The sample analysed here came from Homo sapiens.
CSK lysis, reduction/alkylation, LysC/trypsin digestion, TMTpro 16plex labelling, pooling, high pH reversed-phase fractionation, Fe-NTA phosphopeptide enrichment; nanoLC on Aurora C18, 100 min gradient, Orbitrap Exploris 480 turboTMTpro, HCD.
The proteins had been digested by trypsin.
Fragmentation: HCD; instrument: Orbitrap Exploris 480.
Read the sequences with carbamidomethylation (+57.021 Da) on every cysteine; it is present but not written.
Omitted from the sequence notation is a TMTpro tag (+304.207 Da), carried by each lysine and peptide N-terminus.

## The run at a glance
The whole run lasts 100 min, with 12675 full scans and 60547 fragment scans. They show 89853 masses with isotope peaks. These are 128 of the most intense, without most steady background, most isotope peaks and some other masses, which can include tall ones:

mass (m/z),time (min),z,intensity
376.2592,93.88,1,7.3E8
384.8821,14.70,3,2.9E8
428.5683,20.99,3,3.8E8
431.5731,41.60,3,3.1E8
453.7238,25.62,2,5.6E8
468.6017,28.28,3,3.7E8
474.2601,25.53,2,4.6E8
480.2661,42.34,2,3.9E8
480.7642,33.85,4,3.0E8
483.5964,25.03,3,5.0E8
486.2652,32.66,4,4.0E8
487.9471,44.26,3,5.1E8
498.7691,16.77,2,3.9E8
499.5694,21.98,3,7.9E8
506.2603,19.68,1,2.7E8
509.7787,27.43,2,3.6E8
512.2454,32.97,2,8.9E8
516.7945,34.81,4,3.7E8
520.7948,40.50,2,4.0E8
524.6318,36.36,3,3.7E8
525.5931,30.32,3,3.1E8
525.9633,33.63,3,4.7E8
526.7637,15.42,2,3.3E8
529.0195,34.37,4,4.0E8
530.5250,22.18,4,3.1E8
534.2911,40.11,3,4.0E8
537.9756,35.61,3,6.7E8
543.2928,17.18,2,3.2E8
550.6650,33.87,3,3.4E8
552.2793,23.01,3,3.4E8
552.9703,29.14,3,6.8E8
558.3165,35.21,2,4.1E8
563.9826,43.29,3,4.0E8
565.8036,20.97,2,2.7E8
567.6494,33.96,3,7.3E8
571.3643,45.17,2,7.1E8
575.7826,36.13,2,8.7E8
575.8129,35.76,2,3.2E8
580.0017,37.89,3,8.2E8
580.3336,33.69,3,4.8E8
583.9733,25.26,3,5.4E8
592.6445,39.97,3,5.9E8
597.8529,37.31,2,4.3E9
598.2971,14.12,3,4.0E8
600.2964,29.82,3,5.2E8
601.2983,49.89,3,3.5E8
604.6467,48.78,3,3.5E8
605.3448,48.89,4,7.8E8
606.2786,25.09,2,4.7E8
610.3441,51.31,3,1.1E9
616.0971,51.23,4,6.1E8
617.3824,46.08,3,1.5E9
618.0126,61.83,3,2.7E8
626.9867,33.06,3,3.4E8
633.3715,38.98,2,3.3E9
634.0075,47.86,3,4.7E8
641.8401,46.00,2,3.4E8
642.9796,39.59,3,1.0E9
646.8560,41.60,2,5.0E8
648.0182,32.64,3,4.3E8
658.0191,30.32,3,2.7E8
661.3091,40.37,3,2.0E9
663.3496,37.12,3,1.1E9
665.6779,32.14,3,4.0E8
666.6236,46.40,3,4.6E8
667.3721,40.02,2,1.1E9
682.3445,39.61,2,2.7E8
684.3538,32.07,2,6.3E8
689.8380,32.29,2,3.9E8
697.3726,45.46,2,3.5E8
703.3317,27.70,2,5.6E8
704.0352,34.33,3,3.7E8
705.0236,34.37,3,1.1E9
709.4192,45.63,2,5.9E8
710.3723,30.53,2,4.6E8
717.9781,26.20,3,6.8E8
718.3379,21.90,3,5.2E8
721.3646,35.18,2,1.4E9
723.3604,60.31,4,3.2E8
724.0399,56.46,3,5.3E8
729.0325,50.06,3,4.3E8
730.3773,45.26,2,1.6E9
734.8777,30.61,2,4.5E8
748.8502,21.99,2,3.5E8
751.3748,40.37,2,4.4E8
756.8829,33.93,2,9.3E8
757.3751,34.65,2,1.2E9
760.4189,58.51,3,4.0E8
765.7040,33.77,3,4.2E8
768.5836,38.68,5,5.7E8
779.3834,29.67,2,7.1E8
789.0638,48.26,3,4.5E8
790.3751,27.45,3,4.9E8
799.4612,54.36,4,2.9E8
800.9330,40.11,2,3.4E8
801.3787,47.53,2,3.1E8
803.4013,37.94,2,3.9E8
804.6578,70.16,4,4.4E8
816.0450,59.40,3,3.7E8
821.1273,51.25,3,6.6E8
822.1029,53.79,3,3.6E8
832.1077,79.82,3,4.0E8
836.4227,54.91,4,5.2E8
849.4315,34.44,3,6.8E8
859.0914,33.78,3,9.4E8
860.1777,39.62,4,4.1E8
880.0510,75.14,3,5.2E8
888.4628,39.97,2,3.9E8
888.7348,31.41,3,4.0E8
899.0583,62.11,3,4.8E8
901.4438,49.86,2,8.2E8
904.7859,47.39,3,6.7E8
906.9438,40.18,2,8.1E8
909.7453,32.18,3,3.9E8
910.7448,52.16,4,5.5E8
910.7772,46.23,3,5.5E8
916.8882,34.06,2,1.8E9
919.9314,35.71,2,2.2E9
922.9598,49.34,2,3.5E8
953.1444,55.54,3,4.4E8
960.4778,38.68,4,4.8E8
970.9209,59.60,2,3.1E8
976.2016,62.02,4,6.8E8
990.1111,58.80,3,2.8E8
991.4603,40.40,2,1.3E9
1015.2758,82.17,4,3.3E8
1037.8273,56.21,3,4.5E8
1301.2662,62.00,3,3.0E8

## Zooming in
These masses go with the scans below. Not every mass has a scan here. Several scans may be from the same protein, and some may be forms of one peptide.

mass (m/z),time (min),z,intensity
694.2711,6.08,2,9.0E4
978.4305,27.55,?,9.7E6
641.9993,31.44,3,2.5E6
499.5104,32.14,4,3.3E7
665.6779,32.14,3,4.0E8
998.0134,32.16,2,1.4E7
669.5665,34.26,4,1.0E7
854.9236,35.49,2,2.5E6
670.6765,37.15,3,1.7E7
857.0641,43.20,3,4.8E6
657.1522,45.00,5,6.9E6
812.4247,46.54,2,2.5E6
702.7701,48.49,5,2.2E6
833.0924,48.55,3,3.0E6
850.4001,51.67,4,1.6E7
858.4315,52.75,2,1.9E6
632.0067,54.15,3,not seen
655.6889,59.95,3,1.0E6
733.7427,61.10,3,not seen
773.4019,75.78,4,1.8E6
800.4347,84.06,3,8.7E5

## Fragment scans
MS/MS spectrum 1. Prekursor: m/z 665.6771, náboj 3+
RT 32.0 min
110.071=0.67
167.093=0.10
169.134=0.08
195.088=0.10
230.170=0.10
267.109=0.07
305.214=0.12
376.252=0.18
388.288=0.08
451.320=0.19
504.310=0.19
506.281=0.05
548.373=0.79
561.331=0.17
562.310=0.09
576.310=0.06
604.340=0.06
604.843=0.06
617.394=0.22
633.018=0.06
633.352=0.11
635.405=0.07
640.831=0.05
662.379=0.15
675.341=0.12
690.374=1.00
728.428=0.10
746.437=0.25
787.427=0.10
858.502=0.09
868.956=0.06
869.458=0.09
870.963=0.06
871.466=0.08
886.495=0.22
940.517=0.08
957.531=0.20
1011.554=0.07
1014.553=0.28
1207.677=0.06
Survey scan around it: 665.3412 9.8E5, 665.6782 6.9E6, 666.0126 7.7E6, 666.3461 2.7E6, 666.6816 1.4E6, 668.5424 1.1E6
Proposed peptides:
1. AQGEPVAGHES(+79.97)PK, probability 0.99
From: Protein transport protein Sec31A (SEC31A, O94979)
Peak identities:
110.071  imm. H
167.093  internal GH-CO
195.088  internal GH
267.109  internal HE
305.214  cleaved tag
376.252  b1
451.320  y1
504.310  b2
506.281  y7-H3PO4²⁺
548.373  y2
561.331  b3
576.310  b9²⁺
604.340  y9-H3PO4²⁺
604.843  y9-H3PO4²⁺ M+1
617.394  y3-H3PO4
633.018  p-H3PO4³⁺
633.352  p-H3PO4³⁺ M+1
640.831  b10²⁺
662.379  a4
675.341  b11-H3PO4²⁺
690.374  b4
746.437  y4-H3PO4
787.427  b5
858.502  a6
886.495  b6
957.531  b7
1011.554  y7-H3PO4
1014.553  b8
1207.677  y9-H3PO4

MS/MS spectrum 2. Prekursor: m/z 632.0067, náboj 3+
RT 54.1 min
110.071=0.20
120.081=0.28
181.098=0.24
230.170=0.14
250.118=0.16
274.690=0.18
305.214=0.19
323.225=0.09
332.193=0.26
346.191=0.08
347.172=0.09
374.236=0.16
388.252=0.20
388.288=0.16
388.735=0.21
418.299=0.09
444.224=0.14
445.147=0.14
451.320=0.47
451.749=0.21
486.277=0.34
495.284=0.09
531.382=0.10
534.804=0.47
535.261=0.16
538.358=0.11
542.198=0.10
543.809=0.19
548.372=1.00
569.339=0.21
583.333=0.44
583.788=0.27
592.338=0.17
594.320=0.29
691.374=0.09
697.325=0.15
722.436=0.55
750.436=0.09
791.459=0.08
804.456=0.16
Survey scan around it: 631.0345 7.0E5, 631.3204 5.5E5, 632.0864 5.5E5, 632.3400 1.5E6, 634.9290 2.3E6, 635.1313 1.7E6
Proposed peptides:
1. S(+79.97)PGASNFSTLPK, probability 0.90
From: Ubiquitin carboxyl-terminal hydrolase 15 (USP15, Q9Y4E8)
Peak identities:
120.081  imm. F
274.690  y2²⁺
305.214  cleaved tag
444.224  a1
451.320  y1
548.372  y2
697.325  b4

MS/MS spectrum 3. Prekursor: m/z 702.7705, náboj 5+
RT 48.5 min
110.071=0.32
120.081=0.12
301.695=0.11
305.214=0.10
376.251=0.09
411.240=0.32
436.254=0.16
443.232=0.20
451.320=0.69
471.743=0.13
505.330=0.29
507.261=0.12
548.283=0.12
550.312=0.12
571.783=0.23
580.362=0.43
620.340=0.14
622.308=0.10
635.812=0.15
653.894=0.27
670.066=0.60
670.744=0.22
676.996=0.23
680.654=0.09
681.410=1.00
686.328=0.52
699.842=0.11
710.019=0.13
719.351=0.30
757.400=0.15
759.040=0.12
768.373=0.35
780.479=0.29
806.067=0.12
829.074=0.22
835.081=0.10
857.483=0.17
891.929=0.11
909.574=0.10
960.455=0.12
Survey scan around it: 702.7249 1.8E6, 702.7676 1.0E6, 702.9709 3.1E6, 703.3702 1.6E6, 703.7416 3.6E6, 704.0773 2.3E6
Proposed peptides:
1. MPSHQGAEQQQQQHHVFISQVVTEK, probability 0.99
From: Protein transport protein Sec31A (SEC31A, O94979)
Peak identities:
110.071  imm. H
120.081  imm. F
305.214  cleaved tag
436.254  b1
443.232  b5²⁺
451.320  y1
471.743  b6²⁺
507.261  b7²⁺
571.783  b8²⁺
580.362  y2
620.340  b3
635.812  b9²⁺
681.410  y3
686.328  b15³⁺
699.842  b10²⁺
719.351  b16³⁺
757.400  b4
768.373  b17³⁺
780.479  y4
806.067  b18³⁺
835.081  b19³⁺
891.929  b13²⁺
960.455  b14²⁺

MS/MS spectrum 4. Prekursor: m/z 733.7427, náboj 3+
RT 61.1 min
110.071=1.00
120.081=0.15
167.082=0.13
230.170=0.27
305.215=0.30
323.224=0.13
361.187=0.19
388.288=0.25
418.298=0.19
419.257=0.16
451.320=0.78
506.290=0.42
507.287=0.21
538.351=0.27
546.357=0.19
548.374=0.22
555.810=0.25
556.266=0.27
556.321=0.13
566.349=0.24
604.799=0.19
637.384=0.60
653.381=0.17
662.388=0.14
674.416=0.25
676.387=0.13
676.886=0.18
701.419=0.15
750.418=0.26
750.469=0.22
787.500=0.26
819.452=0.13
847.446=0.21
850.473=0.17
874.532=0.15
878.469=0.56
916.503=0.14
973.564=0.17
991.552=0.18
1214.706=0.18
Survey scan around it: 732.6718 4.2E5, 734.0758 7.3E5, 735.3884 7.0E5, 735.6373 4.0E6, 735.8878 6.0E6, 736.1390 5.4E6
Proposed peptides:
1. LQQLSVSAT(+79.97)HLADK, probability 0.50
2. LQQLSVS(+79.97)ATHLADK, probability 0.45
From: Protein moonraker (KIAA0753, Q2KHM9)
Peak identities, taking the likeliest candidate:
110.071  imm. H
305.215  cleaved tag
418.298  b1
451.320  y1
546.357  b2
566.349  y2
604.799  y8-H2O²⁺
637.384  y3
674.416  b3
676.387  b10-H3PO4²⁺
676.886  b10-H3PO4²⁺ M+1
750.469  y4
787.500  b4
874.532  b5
1214.706  b9-H3PO4

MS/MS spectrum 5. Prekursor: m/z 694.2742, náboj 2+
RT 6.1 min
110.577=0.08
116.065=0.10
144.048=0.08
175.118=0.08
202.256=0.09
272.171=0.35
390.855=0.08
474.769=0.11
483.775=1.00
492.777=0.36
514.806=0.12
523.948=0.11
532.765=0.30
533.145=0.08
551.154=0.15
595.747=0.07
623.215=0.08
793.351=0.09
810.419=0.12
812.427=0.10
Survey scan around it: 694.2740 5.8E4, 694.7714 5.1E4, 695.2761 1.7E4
Proposed peptides: unassigned

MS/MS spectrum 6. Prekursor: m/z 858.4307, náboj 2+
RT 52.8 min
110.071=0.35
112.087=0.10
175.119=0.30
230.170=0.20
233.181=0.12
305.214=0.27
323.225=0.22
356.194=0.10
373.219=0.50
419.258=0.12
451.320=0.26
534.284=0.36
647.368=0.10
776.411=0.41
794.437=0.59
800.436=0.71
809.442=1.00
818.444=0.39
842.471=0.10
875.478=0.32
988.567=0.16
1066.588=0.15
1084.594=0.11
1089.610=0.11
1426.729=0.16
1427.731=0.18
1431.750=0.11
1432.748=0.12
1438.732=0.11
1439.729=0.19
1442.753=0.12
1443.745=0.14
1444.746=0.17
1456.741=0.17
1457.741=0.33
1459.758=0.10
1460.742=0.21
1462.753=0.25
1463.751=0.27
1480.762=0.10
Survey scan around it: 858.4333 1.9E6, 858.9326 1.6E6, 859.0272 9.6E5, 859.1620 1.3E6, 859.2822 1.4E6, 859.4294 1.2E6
Proposed peptides:
1. NDLEVLTSS(+79.97)PTR, probability 0.85
2. NDLEVLTS(+79.97)SPTR, probability 0.10
From: Ubiquitin carboxyl-terminal hydrolase 16 (USP16, Q9Y5T5)
Peak identities, taking the likeliest candidate:
112.087  imm. R-NH3
175.119  y1
305.214  cleaved tag
356.194  y3-NH3
373.219  y3
419.258  b1
534.284  b2
647.368  b3
776.411  b4
809.442  p-H3PO4²⁺
842.471  y8-H3PO4
875.478  b5
988.567  b6
1084.594  y10-H3PO4
1089.610  b7

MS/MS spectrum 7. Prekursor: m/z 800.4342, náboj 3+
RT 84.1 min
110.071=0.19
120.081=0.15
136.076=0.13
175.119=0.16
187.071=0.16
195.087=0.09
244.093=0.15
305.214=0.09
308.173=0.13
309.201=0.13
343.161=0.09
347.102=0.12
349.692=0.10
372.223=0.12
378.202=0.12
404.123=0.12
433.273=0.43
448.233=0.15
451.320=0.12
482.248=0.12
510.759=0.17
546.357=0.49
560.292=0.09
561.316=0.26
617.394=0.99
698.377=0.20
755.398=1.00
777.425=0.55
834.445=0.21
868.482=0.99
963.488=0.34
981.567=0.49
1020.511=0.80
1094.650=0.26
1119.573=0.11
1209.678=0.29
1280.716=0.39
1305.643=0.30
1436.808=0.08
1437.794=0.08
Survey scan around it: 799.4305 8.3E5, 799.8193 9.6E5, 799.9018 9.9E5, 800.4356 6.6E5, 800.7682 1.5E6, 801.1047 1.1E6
Proposed peptides:
1. IAWSMADPELLLSCGK, probability 0.60
2. another sequence or form, probability 0.40
From: Protein transport protein Sec31A (SEC31A, O94979), if the peptide is right
Peak identities:
305.214  cleaved tag
378.202  y4²⁺
451.320  y1
755.398  y4
868.482  y5
981.567  y6
1094.650  y7
1305.643  b9

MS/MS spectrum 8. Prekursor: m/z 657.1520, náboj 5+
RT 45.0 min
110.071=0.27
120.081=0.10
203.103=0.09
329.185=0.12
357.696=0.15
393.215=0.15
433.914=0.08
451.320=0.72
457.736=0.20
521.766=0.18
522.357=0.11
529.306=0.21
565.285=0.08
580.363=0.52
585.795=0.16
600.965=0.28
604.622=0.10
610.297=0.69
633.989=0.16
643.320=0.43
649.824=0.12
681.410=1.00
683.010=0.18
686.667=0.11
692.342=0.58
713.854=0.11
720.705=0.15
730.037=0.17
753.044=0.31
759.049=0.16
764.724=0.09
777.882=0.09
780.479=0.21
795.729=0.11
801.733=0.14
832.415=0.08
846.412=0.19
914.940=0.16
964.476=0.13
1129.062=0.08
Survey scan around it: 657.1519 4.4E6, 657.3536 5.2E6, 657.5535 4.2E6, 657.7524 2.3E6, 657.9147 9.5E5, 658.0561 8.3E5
Relative to scan 3, this peptide measures about 228.09 Da lighter. Recurring here: scan 3's y1, y2, y3 and y4. Moved by the same mass, divided by the ion's charge: that scan's b4 to 529.306 (b2 here), b5²⁺ to 329.185 (b3²⁺ here), b6²⁺ to 357.696 (b4²⁺ here), b7²⁺ to 393.215 (b5²⁺ here), b8²⁺ to 457.736 (b6²⁺ here).
Proposed peptides:
1. SHQGAEQQQQQHHVFISQVVTEK, probability 0.99
From: Protein transport protein Sec31A (SEC31A, O94979)
Peak identities:
110.071  imm. H
120.081  imm. F
329.185  b3²⁺
357.696  b4²⁺
393.215  b5²⁺
451.320  y1
457.736  b6²⁺
521.766  b7²⁺
529.306  b2
580.363  y2
585.795  b8²⁺
610.297  b13³⁺
643.320  b14³⁺
649.824  b9²⁺
681.410  y3
692.342  b15³⁺
713.854  b10²⁺
730.037  b16³⁺
759.049  b17³⁺
777.882  b11²⁺
780.479  y4
801.733  b18³⁺
846.412  b12²⁺
914.940  b13²⁺
964.476  b14²⁺
1129.062  b17-H2O²⁺

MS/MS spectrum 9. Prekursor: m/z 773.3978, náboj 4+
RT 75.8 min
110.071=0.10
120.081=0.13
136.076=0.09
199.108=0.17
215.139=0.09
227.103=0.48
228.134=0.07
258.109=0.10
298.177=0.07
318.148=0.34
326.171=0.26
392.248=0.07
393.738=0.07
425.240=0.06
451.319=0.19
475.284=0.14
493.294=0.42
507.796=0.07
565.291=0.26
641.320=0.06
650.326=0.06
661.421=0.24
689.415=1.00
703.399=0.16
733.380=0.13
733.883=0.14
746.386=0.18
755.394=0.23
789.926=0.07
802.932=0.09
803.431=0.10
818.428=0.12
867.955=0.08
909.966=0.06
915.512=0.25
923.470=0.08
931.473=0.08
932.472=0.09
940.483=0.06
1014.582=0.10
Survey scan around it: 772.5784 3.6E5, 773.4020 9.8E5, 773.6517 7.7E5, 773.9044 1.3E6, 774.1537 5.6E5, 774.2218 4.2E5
Proposed peptides:
1. STPVPEVVQELPLTS(+79.97)PVDDFRQPR, probability 0.80
2. STPVPEVVQELPLT(+79.97)SPVDDFRQPR, probability 0.10
From: Occludin (OCLN, Q16625)
Peak identities, taking the likeliest candidate:
120.081  imm. F
199.108  internal TP
215.139  internal LT
227.103  internal PE
228.134  internal VQ
258.109  internal QE
298.177  internal TPV
326.171  internal VPE
392.248  b1
425.240  internal VPEV
475.284  b2-H2O
493.294  b2
565.291  y9²⁺
650.326  y11-H3PO4²⁺
661.421  a4
689.415  b4
703.399  y5
755.394  y13-H3PO4²⁺
818.428  y6
915.512  b6
940.483  y16-H3PO4²⁺
1014.582  b7

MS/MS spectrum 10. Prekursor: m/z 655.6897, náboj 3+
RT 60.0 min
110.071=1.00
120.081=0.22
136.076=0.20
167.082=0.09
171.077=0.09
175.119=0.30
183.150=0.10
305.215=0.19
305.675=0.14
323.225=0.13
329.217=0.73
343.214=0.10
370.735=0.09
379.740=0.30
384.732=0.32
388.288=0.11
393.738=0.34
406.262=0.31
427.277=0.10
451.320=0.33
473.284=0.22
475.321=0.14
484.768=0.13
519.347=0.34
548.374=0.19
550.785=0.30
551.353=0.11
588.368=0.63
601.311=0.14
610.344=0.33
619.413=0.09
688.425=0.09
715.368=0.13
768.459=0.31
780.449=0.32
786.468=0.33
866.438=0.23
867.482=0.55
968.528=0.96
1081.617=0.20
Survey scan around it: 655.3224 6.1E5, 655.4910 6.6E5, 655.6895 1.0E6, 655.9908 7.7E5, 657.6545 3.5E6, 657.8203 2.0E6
Proposed peptides:
1. TLS(+79.97)PTITSGLHNIAR, probability 0.99
From: Protein transport protein Sec31A (SEC31A, O94979)
Peak identities:
110.071  imm. H
175.119  y1
305.215  cleaved tag
305.675  y5²⁺
406.262  b1
473.284  y4
484.768  y9²⁺
519.347  b2
588.368  b3-H3PO4
610.344  y5
780.449  y7
786.468  b5-H3PO4
866.438  b5-H2O
867.482  y8
968.528  y9
1081.617  y10

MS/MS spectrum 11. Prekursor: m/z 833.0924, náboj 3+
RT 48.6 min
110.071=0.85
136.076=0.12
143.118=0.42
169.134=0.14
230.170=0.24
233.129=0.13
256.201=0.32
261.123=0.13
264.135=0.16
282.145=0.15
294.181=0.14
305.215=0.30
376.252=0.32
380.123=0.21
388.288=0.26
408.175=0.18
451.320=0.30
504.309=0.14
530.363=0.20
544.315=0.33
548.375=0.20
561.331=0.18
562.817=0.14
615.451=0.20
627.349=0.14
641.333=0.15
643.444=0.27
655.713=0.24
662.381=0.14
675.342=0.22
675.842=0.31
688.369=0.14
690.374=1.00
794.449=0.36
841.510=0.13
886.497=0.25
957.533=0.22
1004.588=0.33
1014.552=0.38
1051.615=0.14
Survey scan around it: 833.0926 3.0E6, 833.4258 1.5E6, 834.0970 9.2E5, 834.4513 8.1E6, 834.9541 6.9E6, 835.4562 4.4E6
Compared with scan 1, this peptide measures about 502.25 Da heavier. Recurring here: scan 1's b1, b2, b3, b4, b6, b7 and b8.
Proposed peptides:
1. AQGEPVAGHES(+79.97)PKIPYE, probability 0.99
From: Protein transport protein Sec31A (SEC31A, O94979)
Peak identities:
110.071  imm. H
136.076  imm. Y
233.129  internal PY-CO
261.123  internal PY
305.215  cleaved tag
376.252  b1
408.175  y3
504.309  b2
530.363  internal PK
561.331  b3
643.444  internal PKI
662.381  a4
675.342  b11-H3PO4²⁺
675.842  b11-H3PO4²⁺ M+1
690.374  b4
886.497  b6
957.533  b7
1014.552  b8

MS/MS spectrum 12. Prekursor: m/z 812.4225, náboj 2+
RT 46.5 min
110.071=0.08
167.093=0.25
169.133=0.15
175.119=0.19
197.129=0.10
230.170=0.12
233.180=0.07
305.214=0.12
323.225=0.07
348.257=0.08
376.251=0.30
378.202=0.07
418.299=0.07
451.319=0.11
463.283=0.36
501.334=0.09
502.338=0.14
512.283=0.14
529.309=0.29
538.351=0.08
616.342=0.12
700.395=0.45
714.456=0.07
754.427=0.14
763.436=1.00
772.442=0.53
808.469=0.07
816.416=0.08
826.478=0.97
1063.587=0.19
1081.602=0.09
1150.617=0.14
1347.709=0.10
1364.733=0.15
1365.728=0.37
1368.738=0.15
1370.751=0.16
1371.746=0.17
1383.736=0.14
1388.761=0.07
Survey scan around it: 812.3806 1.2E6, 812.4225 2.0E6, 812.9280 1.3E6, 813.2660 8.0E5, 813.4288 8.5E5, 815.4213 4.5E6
Proposed peptides:
1. ASPGT(+79.97)PLSPGSLR, probability 0.99
From: Solute carrier organic anion transporter family member 4A1 (SLCO4A1, Q96BD0)
Peak identities:
175.119  y1
305.214  cleaved tag
348.257  a1
376.251  b1
463.283  b2
512.283  y5-NH3
529.309  y5
616.342  y6
700.395  b5-H3PO4
763.436  p-H3PO4²⁺
808.469  y8-H2O
826.478  y8
1063.587  y11-H3PO4
1150.617  y12-H3PO4

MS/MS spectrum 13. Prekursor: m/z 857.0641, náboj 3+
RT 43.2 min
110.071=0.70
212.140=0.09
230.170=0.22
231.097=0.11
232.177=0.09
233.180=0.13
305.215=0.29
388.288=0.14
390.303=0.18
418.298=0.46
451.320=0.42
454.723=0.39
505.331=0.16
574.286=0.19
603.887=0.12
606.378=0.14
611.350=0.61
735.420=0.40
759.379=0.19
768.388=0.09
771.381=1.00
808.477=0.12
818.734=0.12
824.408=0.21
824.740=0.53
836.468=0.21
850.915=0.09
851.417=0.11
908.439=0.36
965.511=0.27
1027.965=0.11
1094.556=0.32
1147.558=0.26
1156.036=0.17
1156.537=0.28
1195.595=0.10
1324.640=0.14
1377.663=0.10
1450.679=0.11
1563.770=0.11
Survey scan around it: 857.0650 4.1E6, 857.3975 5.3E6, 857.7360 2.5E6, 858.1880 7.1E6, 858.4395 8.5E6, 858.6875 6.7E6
Proposed peptides:
1. ISTETEETEGS(+79.97)LHCCK, probability 0.99
From: Ubiquitin carboxyl-terminal hydrolase 15 (USP15, Q9Y4E8)
Peak identities:
110.071  imm. H
231.097  internal TE
305.215  cleaved tag
390.303  a1
418.298  b1
451.320  y1
454.723  y4²⁺
505.331  b2
574.286  y7-H3PO4²⁺
606.378  b3
611.350  y2
735.420  b4
771.381  y3
808.477  a5
824.408  p-H3PO4³⁺
824.740  p-H3PO4³⁺ M+1
836.468  b5
850.915  b13-H3PO4²⁺
851.417  b13-H3PO4²⁺ M+1
908.439  y4
965.511  b6
1094.556  b7
1147.558  y7-H3PO4
1195.595  b8
1324.640  b9
1377.663  y9-H3PO4
1450.679  b11-H3PO4
1563.770  b12-H3PO4

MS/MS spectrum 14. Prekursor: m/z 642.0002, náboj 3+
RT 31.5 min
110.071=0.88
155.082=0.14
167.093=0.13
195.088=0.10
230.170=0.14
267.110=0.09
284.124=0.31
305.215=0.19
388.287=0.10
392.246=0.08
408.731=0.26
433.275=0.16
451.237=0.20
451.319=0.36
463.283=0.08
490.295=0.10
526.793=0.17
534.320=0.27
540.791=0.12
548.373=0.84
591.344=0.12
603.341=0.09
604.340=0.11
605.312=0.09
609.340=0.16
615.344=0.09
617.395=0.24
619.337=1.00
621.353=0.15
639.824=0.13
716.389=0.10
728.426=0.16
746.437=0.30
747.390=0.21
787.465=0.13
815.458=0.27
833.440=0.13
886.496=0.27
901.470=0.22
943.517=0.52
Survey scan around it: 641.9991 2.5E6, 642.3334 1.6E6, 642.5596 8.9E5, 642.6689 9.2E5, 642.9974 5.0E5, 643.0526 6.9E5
Compared with scan 1, this peptide measures about 71.03 Da lighter. The peaks in common include that scan's y1 and y2. Shifted by that mass: scan 1's b2 to 433.275 (b1 here), b3 to 490.295 (b2 here), b4 to 619.337 (b3 here), b5 to 716.389 (b4 here), b6 to 815.458 (b5 here).
Proposed peptides:
1. QGEPVAGHES(+79.97)PK, probability 0.99
From: Protein transport protein Sec31A (SEC31A, O94979)
Peak identities:
110.071  imm. H
167.093  internal GH-CO
195.088  internal GH
267.110  internal HE
284.124  internal GEP
305.215  cleaved tag
433.275  b1
451.319  y1
490.295  b2
540.791  b8²⁺
548.373  y2
591.344  a3
604.340  y9-H3PO4²⁺
605.312  b9²⁺
609.340  p-H3PO4³⁺
617.395  y3-H3PO4
619.337  b3
639.824  b10-H3PO4²⁺
716.389  b4
746.437  y4-H3PO4
787.465  a5
815.458  b5
886.496  b6
943.517  b7

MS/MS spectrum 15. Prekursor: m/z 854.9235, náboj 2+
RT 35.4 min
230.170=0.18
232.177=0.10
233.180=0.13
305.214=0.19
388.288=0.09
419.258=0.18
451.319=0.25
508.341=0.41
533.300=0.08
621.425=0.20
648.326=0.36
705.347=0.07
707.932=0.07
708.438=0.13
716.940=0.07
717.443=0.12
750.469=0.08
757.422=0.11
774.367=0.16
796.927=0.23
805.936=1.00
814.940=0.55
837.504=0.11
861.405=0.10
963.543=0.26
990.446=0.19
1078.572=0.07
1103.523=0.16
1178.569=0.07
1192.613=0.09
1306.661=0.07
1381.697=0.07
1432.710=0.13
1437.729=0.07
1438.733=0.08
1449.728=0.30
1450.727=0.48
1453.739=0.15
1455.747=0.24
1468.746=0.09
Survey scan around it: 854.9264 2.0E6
Proposed peptides:
1. NNDGS(+79.97)SEIGK, probability 0.95
From: Claspin (CLSPN, Q9HAW4)
Peak identities:
305.214  cleaved tag
419.258  b1
451.319  y1
508.341  y2
533.300  b2
621.425  y3
648.326  b3
705.347  b4
750.469  y4
774.367  b5-H3PO4
805.936  p-H3PO4²⁺
837.504  y5
861.405  b6-H3PO4
963.543  y7-H3PO4
990.446  b7-H3PO4
1078.572  y8-H3PO4
1103.523  b8-H3PO4
1192.613  y9-H3PO4

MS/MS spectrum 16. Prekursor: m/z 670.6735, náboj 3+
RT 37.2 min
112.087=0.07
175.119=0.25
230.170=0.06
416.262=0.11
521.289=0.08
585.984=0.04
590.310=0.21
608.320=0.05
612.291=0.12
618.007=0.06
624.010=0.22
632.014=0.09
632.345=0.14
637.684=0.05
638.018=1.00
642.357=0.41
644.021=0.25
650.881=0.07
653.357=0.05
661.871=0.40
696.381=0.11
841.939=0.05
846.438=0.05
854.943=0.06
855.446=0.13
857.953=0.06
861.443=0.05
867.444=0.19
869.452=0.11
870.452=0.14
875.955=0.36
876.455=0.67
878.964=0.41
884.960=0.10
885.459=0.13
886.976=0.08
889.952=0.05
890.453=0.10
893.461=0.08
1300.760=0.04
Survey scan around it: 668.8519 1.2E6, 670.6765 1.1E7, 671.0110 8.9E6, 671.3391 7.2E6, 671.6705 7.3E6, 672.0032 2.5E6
Proposed peptides: unknown

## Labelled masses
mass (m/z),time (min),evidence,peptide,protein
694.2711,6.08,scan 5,unknown,-
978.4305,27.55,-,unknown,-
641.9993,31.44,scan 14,QGEPVAGHES(+79.97)PK,SEC31A
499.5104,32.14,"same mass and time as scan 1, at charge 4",AQGEPVAGHES(+79.97)PK,SEC31A
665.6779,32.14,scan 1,AQGEPVAGHES(+79.97)PK,SEC31A
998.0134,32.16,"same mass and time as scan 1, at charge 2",AQGEPVAGHES(+79.97)PK,SEC31A
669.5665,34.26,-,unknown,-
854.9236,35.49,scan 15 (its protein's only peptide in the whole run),NNDGS(+79.97)SEIGK,CLSPN (rests on one peptide)
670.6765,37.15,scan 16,unknown,-
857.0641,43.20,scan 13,ISTETEETEGS(+79.97)LHCCK,USP15
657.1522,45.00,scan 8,SHQGAEQQQQQHHVFISQVVTEK,SEC31A
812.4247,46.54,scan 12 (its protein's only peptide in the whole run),ASPGT(+79.97)PLSPGSLR,SLCO4A1 (rests on one peptide)
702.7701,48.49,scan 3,MPSHQGAEQQQQQHHVFISQVVTEK,SEC31A
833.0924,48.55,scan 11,AQGEPVAGHES(+79.97)PKIPYE,SEC31A
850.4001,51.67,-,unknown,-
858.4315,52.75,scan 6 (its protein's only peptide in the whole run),NDLEVLTSS(+79.97)PTR (site uncertain),USP16 (rests on one peptide)
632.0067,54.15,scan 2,S(+79.97)PGASNFSTLPK,USP15
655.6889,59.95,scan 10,TLS(+79.97)PTITSGLHNIAR,SEC31A
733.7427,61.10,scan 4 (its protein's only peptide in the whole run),LQQLSVSAT(+79.97)HLADK (site uncertain),KIAA0753 (rests on one peptide)
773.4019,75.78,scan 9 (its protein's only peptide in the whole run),STPVPEVVQELPLTS(+79.97)PVDDFRQPR (site uncertain),OCLN (rests on one peptide)
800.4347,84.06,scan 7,IAWSMADPELLLSCGK (uncertain),"SEC31A, if the peptide is right"

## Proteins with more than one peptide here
- Scans 1, 3, 8, 10, 11 and 14: 6 peptides of Protein transport protein Sec31A (SEC31A, O94979). These scans cover residues 412-436, 789-805 and 1161-1175 of its 1220 residues. Scan 7 may belong here too.
- Scans 2 and 13: 2 peptides of Ubiquitin carboxyl-terminal hydrolase 15 (USP15, Q9Y4E8). These scans cover residues 229-240 and 620-635 of its 981 residues.